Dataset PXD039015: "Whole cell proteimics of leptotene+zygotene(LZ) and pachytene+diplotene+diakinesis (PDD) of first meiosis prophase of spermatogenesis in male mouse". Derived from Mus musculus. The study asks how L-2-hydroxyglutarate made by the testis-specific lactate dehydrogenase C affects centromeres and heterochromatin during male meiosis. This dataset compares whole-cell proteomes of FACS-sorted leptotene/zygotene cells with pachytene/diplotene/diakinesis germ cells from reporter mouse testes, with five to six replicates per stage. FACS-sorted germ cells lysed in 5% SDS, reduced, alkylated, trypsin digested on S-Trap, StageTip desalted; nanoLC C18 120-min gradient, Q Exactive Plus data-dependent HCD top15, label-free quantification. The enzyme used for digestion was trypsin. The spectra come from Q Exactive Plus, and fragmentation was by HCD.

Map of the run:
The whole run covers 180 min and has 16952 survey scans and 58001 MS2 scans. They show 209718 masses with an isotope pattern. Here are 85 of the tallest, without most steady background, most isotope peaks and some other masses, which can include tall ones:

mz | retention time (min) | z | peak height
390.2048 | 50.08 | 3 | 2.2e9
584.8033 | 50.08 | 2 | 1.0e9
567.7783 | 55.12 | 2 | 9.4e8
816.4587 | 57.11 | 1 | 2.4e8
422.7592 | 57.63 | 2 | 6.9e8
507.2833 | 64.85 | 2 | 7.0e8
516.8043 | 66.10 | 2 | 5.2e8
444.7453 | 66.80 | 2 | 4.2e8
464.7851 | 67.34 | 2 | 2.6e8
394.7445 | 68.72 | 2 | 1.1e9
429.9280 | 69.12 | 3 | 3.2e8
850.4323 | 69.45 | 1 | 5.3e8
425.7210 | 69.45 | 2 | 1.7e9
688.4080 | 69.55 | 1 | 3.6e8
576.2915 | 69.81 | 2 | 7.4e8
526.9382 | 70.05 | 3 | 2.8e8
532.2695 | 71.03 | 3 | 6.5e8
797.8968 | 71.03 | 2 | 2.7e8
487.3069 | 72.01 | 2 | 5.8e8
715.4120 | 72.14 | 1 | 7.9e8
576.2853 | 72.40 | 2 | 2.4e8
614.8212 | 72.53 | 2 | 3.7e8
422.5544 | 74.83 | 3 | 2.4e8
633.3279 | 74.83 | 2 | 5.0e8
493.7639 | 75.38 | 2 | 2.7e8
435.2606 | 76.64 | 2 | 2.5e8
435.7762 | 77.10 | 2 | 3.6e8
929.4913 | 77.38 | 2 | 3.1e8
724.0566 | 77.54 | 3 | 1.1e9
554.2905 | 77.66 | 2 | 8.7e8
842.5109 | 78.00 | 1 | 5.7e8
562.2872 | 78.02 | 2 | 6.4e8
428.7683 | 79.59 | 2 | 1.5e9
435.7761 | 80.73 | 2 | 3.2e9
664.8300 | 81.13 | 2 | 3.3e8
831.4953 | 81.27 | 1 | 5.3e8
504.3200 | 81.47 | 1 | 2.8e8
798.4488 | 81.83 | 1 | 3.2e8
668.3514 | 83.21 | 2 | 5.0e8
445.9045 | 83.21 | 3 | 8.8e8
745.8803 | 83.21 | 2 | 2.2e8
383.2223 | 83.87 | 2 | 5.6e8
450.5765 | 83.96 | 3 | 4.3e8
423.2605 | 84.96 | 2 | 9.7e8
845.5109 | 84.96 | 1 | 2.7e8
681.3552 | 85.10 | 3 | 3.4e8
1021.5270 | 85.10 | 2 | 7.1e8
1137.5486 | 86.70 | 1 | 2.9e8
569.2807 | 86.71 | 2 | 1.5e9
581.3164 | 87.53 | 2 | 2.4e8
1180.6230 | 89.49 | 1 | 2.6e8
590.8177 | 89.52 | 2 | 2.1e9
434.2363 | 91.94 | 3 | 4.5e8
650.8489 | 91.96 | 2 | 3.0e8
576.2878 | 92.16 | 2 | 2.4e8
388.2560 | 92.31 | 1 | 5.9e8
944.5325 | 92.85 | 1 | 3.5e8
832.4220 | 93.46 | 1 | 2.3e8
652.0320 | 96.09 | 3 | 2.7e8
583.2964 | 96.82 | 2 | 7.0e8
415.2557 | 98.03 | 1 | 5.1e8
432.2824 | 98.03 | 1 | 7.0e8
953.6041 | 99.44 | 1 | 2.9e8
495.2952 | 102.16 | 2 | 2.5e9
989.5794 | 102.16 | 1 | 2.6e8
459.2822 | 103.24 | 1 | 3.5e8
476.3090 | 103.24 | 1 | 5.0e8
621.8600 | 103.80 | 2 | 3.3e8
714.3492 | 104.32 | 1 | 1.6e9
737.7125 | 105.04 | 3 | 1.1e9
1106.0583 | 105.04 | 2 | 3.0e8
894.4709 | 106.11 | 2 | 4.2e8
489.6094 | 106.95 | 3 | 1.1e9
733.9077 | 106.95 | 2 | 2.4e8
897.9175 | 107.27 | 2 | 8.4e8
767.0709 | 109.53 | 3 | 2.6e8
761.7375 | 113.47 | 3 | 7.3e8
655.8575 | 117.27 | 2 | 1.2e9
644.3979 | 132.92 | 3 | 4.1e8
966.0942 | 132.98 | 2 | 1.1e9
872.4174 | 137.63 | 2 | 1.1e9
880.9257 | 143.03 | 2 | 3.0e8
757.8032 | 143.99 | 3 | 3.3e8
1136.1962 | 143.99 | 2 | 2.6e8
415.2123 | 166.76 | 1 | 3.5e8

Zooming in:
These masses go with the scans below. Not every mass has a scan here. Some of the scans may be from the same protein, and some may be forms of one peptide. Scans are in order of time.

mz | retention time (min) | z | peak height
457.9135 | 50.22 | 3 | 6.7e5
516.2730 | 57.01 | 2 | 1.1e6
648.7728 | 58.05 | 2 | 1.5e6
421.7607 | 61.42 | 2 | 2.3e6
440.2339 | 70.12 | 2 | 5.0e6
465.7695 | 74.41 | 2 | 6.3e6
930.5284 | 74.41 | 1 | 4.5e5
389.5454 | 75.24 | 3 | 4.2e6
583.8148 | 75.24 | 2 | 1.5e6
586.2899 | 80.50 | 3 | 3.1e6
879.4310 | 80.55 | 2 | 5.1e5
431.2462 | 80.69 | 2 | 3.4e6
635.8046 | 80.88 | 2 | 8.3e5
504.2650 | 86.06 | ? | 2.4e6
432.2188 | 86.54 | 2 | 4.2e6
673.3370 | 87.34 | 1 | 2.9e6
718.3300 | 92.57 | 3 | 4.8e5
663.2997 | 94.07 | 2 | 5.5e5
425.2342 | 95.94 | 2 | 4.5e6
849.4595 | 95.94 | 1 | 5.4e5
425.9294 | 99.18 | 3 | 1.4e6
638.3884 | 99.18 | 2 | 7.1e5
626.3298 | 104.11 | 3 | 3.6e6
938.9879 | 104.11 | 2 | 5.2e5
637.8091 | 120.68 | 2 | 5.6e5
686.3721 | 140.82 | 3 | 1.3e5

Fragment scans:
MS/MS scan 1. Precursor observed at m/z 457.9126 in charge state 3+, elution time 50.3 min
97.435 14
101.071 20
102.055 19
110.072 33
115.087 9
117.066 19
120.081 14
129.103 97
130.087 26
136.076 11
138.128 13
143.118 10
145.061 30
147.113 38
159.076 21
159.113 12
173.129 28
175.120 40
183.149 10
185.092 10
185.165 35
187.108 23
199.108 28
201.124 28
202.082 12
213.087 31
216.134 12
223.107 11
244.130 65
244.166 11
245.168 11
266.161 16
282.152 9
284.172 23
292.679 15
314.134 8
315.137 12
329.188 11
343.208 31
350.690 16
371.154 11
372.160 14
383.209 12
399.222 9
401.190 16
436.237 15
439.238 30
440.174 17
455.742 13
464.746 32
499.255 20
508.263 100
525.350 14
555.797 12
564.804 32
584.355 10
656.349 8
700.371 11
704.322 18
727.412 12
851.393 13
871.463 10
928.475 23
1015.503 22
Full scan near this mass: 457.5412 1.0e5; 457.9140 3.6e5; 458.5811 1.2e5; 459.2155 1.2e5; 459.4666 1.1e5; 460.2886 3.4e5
Assignments:
- y(10)^2, 508.263
- y(1)-H2O, 129.103
- b(3), 244.130
- y(1), 147.113
- immonium H, 110.072
- y(11)^2, 564.804
- y(9)^2, 464.746
- b(2), 145.061
- int. IS-CO, 173.129
- int. IS, 201.124
- y(1)-NH3, 130.087
- y(9), 928.475
- y(2), 284.172
- y(10)-H2O^2, 499.255
- a(2), 117.066
- y(2)-H2O, 266.161
- y(8)^2, 436.237
- y(4), 525.350
- y(9)-H2O^2, 455.742
- a(3), 216.134
- y(6), 727.412
- y(11)-H2O^2, 555.797
- int. SGG, 202.082
- y(8), 871.463
Top candidate: SGVISGGSSDLKHK
Posterior probability: 0.99
Also possible: none in contention

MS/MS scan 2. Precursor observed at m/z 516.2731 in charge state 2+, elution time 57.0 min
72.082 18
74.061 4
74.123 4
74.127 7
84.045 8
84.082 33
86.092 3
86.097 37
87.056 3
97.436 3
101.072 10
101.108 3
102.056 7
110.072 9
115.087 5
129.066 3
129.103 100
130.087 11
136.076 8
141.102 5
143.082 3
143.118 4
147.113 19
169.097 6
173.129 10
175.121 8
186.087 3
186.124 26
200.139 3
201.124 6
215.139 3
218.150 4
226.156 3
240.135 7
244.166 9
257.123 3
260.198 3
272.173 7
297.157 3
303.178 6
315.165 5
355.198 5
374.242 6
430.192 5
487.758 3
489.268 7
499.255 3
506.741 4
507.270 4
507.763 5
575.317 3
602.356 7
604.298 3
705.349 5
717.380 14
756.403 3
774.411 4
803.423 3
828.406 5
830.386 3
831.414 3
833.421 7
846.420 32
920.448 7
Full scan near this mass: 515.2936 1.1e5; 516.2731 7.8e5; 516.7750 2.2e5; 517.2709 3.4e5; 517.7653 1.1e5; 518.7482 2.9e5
Assignments:
- y(1)-H2O, 129.103
- immonium L/I, 86.097
- immonium K-NH3, 84.082
- y(7), 846.420
- b(2), 186.124
- y(1), 147.113
- y(6), 717.380
- y(1)-NH3, 130.087
- immonium E-H2O, 84.045
- y(5), 602.356
- y(4), 489.268
- immonium E, 102.056
- y(3), 374.242
- b(2)-NH3, 169.097
- y(7)-H2O, 828.406
- b(3), 315.165
- b(4), 430.192
- precursor-NH3^2, 507.763
- precursor-H2O^2, 507.270
- y(2), 260.198
- y(8)^2, 487.758
- immonium N, 87.056
- b(3)-H2O, 297.157
- immonium K, 101.108
Top candidate: GKEDIDNLK
Posterior probability: 0.99
Also possible: none in contention

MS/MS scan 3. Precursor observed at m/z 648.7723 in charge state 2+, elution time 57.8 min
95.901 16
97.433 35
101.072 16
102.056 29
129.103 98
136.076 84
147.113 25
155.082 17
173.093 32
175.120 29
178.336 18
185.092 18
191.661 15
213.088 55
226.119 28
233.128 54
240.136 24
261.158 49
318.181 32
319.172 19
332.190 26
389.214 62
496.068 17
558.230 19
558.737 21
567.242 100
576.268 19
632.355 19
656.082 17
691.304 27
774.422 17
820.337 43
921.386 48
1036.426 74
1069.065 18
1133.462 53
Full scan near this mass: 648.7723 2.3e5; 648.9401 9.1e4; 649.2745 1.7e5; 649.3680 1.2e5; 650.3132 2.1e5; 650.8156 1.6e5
Assignments:
- y(10)^2, 567.242
- immonium Y, 136.076
- y(9), 1036.426
- int. PD, 213.088
- a(2), 233.128
- y(10), 1133.462
- y(8), 921.386
- y(7), 820.337
- immonium E, 102.056
- y(1), 175.120
- y(6), 691.304
- y(5), 576.268
- y(3), 319.172
- y(10)-H2O^2, 558.230
- int. PD-CO, 185.092
- immonium Q, 101.072
Top candidate: YPDTEDQEGSR
Posterior probability: 0.99
Also possible: none in contention

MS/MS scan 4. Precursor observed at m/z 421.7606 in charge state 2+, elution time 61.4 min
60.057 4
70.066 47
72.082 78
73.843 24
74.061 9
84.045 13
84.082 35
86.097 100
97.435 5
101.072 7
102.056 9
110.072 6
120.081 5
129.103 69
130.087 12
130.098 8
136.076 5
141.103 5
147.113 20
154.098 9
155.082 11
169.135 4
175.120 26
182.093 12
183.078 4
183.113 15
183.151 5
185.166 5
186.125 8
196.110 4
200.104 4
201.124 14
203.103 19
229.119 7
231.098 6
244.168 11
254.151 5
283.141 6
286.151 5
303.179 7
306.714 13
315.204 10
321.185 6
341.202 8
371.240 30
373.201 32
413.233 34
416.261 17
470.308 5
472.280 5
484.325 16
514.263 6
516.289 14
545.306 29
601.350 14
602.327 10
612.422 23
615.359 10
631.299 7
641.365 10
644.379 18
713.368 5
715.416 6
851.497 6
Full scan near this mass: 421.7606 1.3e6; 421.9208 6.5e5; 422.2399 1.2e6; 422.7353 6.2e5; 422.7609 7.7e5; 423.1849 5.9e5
Assignments:
- immonium L/I, 86.097
- immonium V, 72.082
- immonium P, 70.066
- b(4), 373.201
- y(3), 371.240
- y(1), 175.120
- immonium T, 74.061
- y(4), 470.308
- b(5), 472.280
Top candidate: STALVVPR
Posterior probability: 0.35
Also possible: anything else (0.65)

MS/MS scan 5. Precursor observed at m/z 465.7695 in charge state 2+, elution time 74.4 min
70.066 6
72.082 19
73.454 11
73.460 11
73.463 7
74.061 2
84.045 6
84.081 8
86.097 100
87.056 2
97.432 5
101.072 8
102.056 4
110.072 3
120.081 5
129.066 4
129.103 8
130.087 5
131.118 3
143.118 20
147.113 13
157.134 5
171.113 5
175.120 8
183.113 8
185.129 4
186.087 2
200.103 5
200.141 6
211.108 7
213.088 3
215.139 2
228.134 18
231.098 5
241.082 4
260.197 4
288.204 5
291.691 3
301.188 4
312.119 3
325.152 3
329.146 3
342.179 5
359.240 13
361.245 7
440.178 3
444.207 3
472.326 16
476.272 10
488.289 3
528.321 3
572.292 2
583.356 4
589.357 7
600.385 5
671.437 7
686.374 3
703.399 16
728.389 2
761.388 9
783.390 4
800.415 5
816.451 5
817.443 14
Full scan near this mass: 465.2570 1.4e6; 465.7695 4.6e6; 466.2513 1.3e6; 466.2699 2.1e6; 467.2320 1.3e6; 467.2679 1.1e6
Assignments:
- immonium L/I, 86.097
- b(2), 228.134
- y(6), 703.399
- y(7), 817.443
- y(1), 147.113
- y(4), 476.272
- y(1)-H2O, 129.103
- immonium K-NH3, 84.081
- y(5), 589.357
- b(2)-NH3, 211.108
- y(3), 361.245
- a(2), 200.141
- y(1)-NH3, 130.087
- y(7)-NH3, 800.415
- b(3), 342.179
- y(2), 260.197
- y(6)-NH3, 686.374
- int. NIDT, 444.207
- b(3)-NH3, 325.152
- int. TL, 215.139
- immonium T, 74.061
- immonium N, 87.056
Top candidate: LNNIDTLK
Posterior probability: 0.99
Also possible: none in contention

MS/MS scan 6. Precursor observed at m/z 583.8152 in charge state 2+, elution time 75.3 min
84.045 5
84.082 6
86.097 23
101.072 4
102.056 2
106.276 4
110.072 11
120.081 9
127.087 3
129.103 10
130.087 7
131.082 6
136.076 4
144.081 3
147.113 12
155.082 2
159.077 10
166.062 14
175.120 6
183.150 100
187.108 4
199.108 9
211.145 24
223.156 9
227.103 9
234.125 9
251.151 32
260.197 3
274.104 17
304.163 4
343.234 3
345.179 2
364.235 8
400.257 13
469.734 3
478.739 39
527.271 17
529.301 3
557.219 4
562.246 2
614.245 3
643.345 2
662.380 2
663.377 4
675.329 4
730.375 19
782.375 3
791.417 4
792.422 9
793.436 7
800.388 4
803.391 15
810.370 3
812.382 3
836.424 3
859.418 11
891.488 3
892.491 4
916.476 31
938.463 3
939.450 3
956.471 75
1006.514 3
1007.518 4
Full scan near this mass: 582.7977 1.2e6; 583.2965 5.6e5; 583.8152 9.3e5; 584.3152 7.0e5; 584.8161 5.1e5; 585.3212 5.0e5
Assignments:
- b(2), 251.151
- y(7), 916.476
- immonium L/I, 86.097
- y(8)^2, 527.271
- y(6), 803.391
- immonium H, 110.072
- a(2), 223.156
- b(3), 364.235
- y(1), 175.120
- immonium E-H2O, 84.045
- y(5), 675.329
- y(2), 304.163
- immonium Q, 101.072
- immonium E, 102.056
- y(4), 562.246
Top candidate: IHIQIEEER
Posterior probability: 0.99
Also possible: none in contention

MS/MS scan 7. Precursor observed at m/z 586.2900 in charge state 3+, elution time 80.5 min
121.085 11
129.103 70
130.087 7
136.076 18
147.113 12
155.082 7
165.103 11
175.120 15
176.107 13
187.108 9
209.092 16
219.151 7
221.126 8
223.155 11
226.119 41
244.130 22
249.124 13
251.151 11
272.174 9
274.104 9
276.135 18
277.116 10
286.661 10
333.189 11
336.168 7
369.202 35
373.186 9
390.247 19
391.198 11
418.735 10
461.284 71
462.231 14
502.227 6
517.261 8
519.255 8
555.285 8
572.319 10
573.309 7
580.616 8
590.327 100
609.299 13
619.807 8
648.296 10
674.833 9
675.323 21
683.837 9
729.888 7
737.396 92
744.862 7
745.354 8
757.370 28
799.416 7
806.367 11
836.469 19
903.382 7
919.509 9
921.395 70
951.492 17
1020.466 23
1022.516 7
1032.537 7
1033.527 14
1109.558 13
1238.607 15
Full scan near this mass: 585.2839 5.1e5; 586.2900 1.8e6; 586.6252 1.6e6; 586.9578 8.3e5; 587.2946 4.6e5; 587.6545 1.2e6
Assignments:
- y(5), 590.327
- y(6), 737.396
- y(4), 461.284
- y(1)-H2O, 129.103
- b(8), 921.395
- b(2)-H2O, 226.119
- y(6)^2, 369.202
- y(13)^2, 757.370
- b(9), 1020.466
- b(2), 244.130
- y(12)-NH3^2, 675.323
- y(7), 836.469
- y(3), 390.247
- int. FQ, 276.135
- y(8), 951.492
- y(11), 1238.607
- y(10), 1109.558
- y(1), 147.113
- b(7), 806.367
- b(3), 391.198
- b(5), 648.296
- y(7)^2, 418.735
- y(5)-H2O^2, 286.661
- y(5)-H2O, 572.319
- y(12)^2, 683.837
- y(12)-H2O^2, 674.833
- int. SAD, 274.104
- b(3)-H2O, 373.186
- y(10)^2, 555.285
- b(4), 519.255
- precursor-NH3^3, 580.616
- y(11)^2, 619.807
- y(9), 1022.516
- y(1)-NH3, 130.087
- b(8)-H2O, 903.382
- b(4)-NH3, 502.227
Top candidate: DKFQESADVFEASRK
Posterior probability: 0.99
Also possible: none in contention

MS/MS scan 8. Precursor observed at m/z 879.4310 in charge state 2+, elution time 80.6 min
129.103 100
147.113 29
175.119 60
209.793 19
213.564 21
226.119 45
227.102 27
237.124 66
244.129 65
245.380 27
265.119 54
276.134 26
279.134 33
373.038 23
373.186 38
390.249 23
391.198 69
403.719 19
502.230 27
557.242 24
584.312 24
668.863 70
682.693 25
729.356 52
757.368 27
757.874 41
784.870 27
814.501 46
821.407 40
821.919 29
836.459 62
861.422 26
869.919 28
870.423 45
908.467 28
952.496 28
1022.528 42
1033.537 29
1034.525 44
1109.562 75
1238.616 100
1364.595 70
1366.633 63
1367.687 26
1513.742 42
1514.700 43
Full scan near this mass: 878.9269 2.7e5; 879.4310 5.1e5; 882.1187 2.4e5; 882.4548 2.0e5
Assignments:
- y(11), 1238.616
- y(1)-H2O, 129.103
- y(10), 1109.562
- b(3), 391.198
- b(2), 244.129
- y(12), 1366.633
- y(7), 836.459
- precursor-NH3^2, 870.423
- b(2)-H2O, 226.119
- y(13), 1513.742
- y(9), 1022.528
- y(13)^2 M+1, 757.874
- y(14)^2, 821.407
- b(3)-H2O, 373.186
- y(1), 147.113
- precursor-H2O^2, 869.919
- b(2)-NH3, 227.102
- y(13)^2, 757.368
- b(4)-NH3, 502.230
- int. FQ, 276.134
- y(3), 390.249
Top candidate: DKFQESADVFEASRK as its M+1 isotope
Posterior probability: 0.99
Also possible: none in contention

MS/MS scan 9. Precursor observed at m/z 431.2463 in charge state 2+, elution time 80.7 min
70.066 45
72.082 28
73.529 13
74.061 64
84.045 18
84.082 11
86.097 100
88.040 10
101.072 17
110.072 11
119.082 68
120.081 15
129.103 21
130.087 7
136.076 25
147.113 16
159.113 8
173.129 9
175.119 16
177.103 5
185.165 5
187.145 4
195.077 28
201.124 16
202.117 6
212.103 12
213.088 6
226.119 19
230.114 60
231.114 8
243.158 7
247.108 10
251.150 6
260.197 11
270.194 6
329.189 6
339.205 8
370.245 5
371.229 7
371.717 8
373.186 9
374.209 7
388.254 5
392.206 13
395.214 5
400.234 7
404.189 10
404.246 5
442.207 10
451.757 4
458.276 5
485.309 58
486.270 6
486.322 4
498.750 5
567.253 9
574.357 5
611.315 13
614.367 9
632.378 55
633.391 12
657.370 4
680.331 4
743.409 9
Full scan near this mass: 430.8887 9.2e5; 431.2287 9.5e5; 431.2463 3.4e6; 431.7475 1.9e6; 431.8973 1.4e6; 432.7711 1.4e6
Assignments:
- immonium L/I, 86.097
- a(1), 74.061
- b(2), 230.114
- y(4), 485.309
- y(5), 632.378
- immonium P, 70.066
- y(1)-H2O, 129.103
- int. PQ, 226.119
- immonium Q-NH3, 84.045
- immonium Q, 101.072
- y(1), 147.113
- immonium F, 120.081
- b(2)-H2O, 212.103
- y(2), 260.197
- immonium K-NH3, 84.082
- int. QFP, 373.186
- y(6)-NH3, 743.409
- int. PQL, 339.205
- y(3)-NH3, 371.229
- y(1)-NH3, 130.087
- y(4)^2, 243.158
- b(2)-NH3, 213.088
- int. FPQL, 486.270
- a(2), 202.117
- y(3), 388.254
- y(3)-H2O, 370.245
Top candidate: TQFPQLK
Posterior probability: 0.99
Also possible: none in contention

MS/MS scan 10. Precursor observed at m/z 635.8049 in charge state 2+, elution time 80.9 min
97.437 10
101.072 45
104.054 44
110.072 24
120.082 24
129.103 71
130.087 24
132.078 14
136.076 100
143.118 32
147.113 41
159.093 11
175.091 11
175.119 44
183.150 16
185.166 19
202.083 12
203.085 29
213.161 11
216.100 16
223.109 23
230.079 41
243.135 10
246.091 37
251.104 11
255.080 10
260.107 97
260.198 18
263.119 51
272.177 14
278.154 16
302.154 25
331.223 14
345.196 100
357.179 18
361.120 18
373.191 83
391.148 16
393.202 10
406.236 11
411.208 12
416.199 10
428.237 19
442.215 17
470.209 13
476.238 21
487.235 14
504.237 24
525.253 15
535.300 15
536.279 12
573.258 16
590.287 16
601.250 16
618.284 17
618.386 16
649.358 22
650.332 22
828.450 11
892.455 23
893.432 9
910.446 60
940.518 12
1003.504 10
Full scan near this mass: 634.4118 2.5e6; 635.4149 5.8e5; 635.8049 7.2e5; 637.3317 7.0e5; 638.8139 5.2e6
Assignments:
- immonium Y, 136.076
- y(1)-H2O, 129.103
- immonium Q, 101.072
- immonium M, 104.054
- y(1), 147.113
- y(1)-NH3, 130.087
- y(7), 892.455
- a(2), 223.109
- y(5), 649.358
- y(2), 260.198
- y(4), 536.279
- b(2), 251.104
- y(7)-CH4SO, 828.450
Top candidate: YSQNELEM[+15.9949]IK
Posterior probability: 0.99
Also possible: none in contention

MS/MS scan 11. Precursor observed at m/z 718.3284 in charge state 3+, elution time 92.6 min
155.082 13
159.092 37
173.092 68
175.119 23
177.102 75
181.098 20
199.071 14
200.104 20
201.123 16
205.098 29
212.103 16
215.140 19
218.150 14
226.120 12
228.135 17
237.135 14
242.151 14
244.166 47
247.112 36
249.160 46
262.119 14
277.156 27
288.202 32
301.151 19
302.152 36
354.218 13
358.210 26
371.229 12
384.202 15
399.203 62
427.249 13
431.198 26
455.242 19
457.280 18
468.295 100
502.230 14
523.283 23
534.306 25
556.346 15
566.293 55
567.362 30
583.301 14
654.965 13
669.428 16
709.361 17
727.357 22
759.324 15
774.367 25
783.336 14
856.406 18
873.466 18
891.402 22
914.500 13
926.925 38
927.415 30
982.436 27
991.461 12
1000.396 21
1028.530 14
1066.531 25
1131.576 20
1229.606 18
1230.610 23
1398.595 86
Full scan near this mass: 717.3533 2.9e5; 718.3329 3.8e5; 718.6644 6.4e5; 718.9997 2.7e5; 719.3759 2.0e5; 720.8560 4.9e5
Assignments:
- y(12), 1398.595
- b(2), 173.092
- y(3), 399.203
- y(16)^2, 926.925
- immonium W, 159.092
- y(2), 302.152
- y(1), 205.098
- y(17)-NH3^2, 982.436
- y(15)^2, 891.402
- y(6), 727.357
- b(3), 301.151
- int. AFVH, 455.242
- y(7), 856.406
- int. FVH, 384.202
- y(13)-H2O^2, 759.324
- b(5)-NH3, 502.230
- b(2)-H2O, 155.082
Top candidate: TAQAFVHPSDQDEGRDPPW
Posterior probability: 0.99
Also possible: none in contention

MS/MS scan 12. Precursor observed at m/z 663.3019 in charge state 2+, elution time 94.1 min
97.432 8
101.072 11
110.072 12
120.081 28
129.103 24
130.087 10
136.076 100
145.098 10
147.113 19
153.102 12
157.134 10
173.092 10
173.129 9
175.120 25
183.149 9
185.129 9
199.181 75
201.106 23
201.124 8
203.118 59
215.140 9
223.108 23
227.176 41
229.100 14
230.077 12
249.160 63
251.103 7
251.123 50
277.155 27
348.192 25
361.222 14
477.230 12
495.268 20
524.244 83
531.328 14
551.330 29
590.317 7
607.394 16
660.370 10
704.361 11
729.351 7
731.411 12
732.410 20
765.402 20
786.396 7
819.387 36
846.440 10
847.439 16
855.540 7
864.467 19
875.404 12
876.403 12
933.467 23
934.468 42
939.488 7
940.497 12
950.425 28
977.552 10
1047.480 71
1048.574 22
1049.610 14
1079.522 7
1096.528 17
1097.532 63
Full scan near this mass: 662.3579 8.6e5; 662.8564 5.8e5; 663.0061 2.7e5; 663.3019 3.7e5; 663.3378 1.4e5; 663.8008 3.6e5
Assignments:
- y(10)^2, 524.244
- y(10), 1047.480
- a(2), 251.123
- y(8), 819.387
- y(9), 950.425
- immonium F, 120.081
- y(1)-H2O, 129.103
- y(1), 147.113
- y(5), 477.230
- y(7), 704.361
- y(1)-NH3, 130.087
- y(6), 590.317
Top candidate: FMPMDNLSGGEK
Posterior probability: 0.99
Also possible: none in contention
Another precursor seems to contribute: LLYSDAEAVSVR, charge 2, m/z 661.86; its peaks: y(1) 175.120, b(2) 227.176, y(3) 361.222, y(5) 531.328, y(6) 660.370, y(7) 731.411, y(8) 846.440, y(9) 933.467, y(10) 1096.528

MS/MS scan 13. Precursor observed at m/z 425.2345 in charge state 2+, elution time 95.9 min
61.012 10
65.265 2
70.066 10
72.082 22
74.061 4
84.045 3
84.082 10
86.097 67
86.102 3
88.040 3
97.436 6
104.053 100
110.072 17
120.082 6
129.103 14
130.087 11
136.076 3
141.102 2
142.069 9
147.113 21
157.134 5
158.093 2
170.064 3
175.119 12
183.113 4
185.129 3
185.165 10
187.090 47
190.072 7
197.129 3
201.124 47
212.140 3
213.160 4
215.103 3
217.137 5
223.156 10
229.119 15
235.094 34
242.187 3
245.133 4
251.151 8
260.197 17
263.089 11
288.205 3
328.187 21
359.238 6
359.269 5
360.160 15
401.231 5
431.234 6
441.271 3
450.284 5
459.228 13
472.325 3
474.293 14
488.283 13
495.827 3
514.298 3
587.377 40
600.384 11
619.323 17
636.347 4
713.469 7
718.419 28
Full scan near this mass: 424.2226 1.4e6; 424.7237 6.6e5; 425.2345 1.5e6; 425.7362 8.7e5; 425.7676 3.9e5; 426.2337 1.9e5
Assignments:
- immonium M, 104.053
- immonium L/I, 86.097
- y(5), 587.377
- a(2), 235.094
- y(6), 718.419
- immonium V, 72.082
- int. IDV, 328.187
- y(1), 147.113
- y(2), 260.197
- y(4), 474.293
- y(1)-H2O, 129.103
- int. MIDV, 459.228
- y(1)-NH3, 130.087
- b(2), 263.089
- int. VI-CO, 185.165
- immonium K-NH3, 84.082
- y(3), 359.269
- int. MI-CO, 217.137
- int. MI, 245.133
- int. VI, 213.160
- y(2)-H2O, 242.187
- int. IDVI, 441.271
- int. DV, 215.103
- immonium D, 88.040
Top candidate: MMIDVIK
Posterior probability: 0.99
Also possible: none in contention
Another precursor seems to contribute: DLMEAIR, charge 2, m/z 424.22; its peaks: y(1) 175.119, b(2) 229.119, y(2) 288.205, y(3) 359.238, b(3) 360.160, y(4) 488.283, y(5) 619.323

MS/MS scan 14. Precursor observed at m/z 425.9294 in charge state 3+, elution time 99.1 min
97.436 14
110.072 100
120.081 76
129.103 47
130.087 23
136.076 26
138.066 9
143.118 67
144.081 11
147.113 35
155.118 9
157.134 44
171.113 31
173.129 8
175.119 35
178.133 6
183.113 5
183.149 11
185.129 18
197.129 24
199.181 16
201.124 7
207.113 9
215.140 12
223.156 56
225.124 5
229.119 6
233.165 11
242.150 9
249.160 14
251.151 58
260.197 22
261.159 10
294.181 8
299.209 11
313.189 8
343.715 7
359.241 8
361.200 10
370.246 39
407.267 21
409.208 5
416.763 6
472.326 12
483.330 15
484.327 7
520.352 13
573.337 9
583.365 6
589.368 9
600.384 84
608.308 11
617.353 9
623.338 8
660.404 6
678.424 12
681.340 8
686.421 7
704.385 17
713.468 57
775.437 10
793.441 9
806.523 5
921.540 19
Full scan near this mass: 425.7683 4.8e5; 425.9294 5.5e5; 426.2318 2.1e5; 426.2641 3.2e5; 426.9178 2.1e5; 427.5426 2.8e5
Assignments:
- immonium F, 120.081
- y(1)-H2O, 129.103
- b(4), 370.246
- y(1), 147.113
- y(1)-NH3, 130.087
- y(2), 260.197
- y(3), 407.267
- b(5), 483.330
- y(4), 520.352
- y(6), 678.424
- b(5)-H2O^2, 233.165
- b(3), 299.209
- y(7)-H2O, 775.437
- int. AVA, 242.150
- y(7), 793.441
- y(6)-H2O, 660.404
- b(2)-NH3, 183.113
Top candidate: KAVALDGTLFLK
Posterior probability: 0.99
Also possible: none in contention

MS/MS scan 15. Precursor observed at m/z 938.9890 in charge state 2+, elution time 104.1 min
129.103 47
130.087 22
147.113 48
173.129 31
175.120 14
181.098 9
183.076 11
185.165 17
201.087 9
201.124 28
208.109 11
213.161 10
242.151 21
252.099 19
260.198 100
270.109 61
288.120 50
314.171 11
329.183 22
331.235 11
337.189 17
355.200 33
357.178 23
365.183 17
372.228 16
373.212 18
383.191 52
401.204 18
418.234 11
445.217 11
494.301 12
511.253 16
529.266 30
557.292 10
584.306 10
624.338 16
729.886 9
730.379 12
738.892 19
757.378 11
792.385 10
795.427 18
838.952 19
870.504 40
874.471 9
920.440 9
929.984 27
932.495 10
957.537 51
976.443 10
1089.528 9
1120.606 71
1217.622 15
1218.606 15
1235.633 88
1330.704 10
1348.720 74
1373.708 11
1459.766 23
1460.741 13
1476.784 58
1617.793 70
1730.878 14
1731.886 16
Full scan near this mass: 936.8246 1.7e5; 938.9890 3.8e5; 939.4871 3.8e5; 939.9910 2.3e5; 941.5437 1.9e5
Assignments:
- y(2), 260.198
- y(10), 1235.633
- y(11), 1348.720
- y(9), 1120.606
- b(14), 1617.793
- b(3)-H2O, 270.109
- y(12), 1476.784
- b(4)-H2O, 383.191
- y(8), 957.537
- b(3), 288.120
- y(1), 147.113
- y(1)-H2O, 129.103
- y(7), 870.504
- int. SI-CO, 173.129
- b(5), 529.266
- int. SI, 201.124
- precursor-H2O^2, 929.984
- int. QID, 357.178
- y(12)-NH3, 1459.766
- y(1)-NH3, 130.087
- int. SIQ, 329.183
- int. IQ, 242.151
- y(14)^2, 838.952
- y(12)^2, 738.892
- b(4), 401.204
- a(4), 373.212
- y(13)^2, 795.427
- b(15) M+1, 1731.886
- b(6)-H2O, 624.338
- b(5)-H2O, 511.253
- y(10)-NH3, 1218.606
- b(11), 1217.622
- b(15), 1730.878
- y(12)-NH3^2, 730.379
- b(7), 757.378
- b(2)-H2O, 183.076
- b(12), 1373.708
- y(11)-H2O, 1330.704
- b(2), 201.087
- b(8), 920.440
- y(12)-H2O^2, 729.886
- y(15)^2, 874.471
Top candidate: EASIQIDYSPLREDLK
Posterior probability: 0.99
Also possible: none in contention

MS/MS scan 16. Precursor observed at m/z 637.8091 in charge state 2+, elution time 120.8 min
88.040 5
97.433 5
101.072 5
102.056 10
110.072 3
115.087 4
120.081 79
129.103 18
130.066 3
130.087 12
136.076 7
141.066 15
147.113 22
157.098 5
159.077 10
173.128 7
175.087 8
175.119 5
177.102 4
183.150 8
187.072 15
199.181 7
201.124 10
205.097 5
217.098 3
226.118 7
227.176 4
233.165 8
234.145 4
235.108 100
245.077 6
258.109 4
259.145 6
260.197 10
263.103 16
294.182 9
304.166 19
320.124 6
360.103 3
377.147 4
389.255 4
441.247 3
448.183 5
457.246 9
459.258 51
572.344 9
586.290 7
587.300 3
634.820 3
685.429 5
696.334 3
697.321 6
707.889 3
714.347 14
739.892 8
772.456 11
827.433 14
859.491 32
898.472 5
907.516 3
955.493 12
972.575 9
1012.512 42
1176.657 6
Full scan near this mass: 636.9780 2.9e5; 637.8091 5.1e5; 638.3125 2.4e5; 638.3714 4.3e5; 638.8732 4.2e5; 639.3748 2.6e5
Assignments:
- a(2), 235.108
- immonium F, 120.081
- y(9), 1012.512
- y(1), 147.113
- y(1)-H2O, 129.103
- b(2), 263.103
- y(5), 714.347
- y(6), 827.433
- y(8), 955.493
- y(1)-NH3, 130.087
- immonium E, 102.056
- y(2), 294.182
- y(3), 457.246
- immonium Y, 136.076
- y(4), 586.290
- y(5)-NH3, 697.321
- b(3), 320.124
- y(7), 898.472
- b(5), 448.183
- int. FG, 205.097
- a(1), 88.040
- immonium Q, 101.072
- b(4), 377.147
- int. QE, 258.109
- int. FG-CO, 177.102
- y(5)-H2O, 696.334
Top candidate: DFGGAIQEYFK
Posterior probability: 0.99
Also possible: none in contention

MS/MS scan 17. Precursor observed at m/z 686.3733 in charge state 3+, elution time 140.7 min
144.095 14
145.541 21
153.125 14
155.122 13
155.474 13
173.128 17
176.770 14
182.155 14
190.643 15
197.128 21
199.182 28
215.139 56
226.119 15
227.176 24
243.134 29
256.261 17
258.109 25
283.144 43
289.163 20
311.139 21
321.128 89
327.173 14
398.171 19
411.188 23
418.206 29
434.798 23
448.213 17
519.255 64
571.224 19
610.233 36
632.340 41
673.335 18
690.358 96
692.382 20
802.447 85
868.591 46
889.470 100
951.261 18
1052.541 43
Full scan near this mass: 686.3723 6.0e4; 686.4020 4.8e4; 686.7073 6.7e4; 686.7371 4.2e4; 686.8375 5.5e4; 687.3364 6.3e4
Assignments:
- y(7), 889.470
- y(4), 519.255
- b(10)-NH3^2, 632.340
- y(3), 418.206
- a(2), 199.182
- b(2), 227.176
Top candidate: ILNQRWQDILEKTDQR as its M+1 isotope
Posterior probability: 0.50
Also possible: anything else (0.50)

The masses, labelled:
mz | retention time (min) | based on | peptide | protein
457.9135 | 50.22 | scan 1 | SGVISGGSSDLKHK | Smc1b
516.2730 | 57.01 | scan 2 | GKEDIDNLK | Smc1b
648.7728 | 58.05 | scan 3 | YPDTEDQEGSR | Smc1b
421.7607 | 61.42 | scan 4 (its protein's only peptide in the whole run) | STALVVPR (only a guess) | a variant or close relative of Dst, if the peptide is right (rests on one peptide)
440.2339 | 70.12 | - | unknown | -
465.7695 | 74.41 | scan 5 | LNNIDTLK | Smc1b
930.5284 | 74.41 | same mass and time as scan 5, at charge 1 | LNNIDTLK | Smc1b
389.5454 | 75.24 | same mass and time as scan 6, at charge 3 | IHIQIEEER | Smc1b
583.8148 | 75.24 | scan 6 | IHIQIEEER | Smc1b
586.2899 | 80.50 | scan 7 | DKFQESADVFEASRK | Smc1b
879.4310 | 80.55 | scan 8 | DKFQESADVFEASRK as its M+1 isotope | Smc1b
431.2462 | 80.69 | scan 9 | TQFPQLK | Smc1b
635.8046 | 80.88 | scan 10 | YSQNELEM[+15.9949]IK | Smc1b
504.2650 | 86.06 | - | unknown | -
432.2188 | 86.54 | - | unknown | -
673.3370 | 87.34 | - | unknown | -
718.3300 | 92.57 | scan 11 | TAQAFVHPSDQDEGRDPPW | Thumpd3
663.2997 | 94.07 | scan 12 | FMPMDNLSGGEK | Smc1b
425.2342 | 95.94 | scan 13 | MMIDVIK | Smc1b
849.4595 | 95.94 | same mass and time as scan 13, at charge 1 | MMIDVIK | Smc1b
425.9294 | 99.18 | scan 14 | KAVALDGTLFLK | Smc1b
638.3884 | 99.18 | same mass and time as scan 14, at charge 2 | KAVALDGTLFLK | Smc1b
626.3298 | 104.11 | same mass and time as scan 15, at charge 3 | EASIQIDYSPLREDLK | Smc1b
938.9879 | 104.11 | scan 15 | EASIQIDYSPLREDLK | Smc1b
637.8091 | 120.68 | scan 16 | DFGGAIQEYFK | Thumpd3
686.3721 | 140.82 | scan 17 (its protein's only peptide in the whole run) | ILNQRWQDILEKTDQR as its M+1 isotope (uncertain) | Dst, if the peptide is right (rests on one peptide)

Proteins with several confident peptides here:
- Scans 1, 2, 3, 5, 6, 7, 8, 9, 10, 12, 13, 14 and 15: 12 peptides of Structural maintenance of chromosomes protein 1B (Smc1b, Q920F6). These scans cover residues 593-606, 637-662, 714-723, 832-839, 845-853, 887-895, 971-986, 1031-1045, 1117-1128 and 1218-1228 of its 1248 residues.
- Scans 11 and 16: 2 peptides of tRNA (guanine(6)-N(2))-methyltransferase THUMP3 (Thumpd3, P97770). These scans cover residues 250-260 and 487-505 of its 505 residues.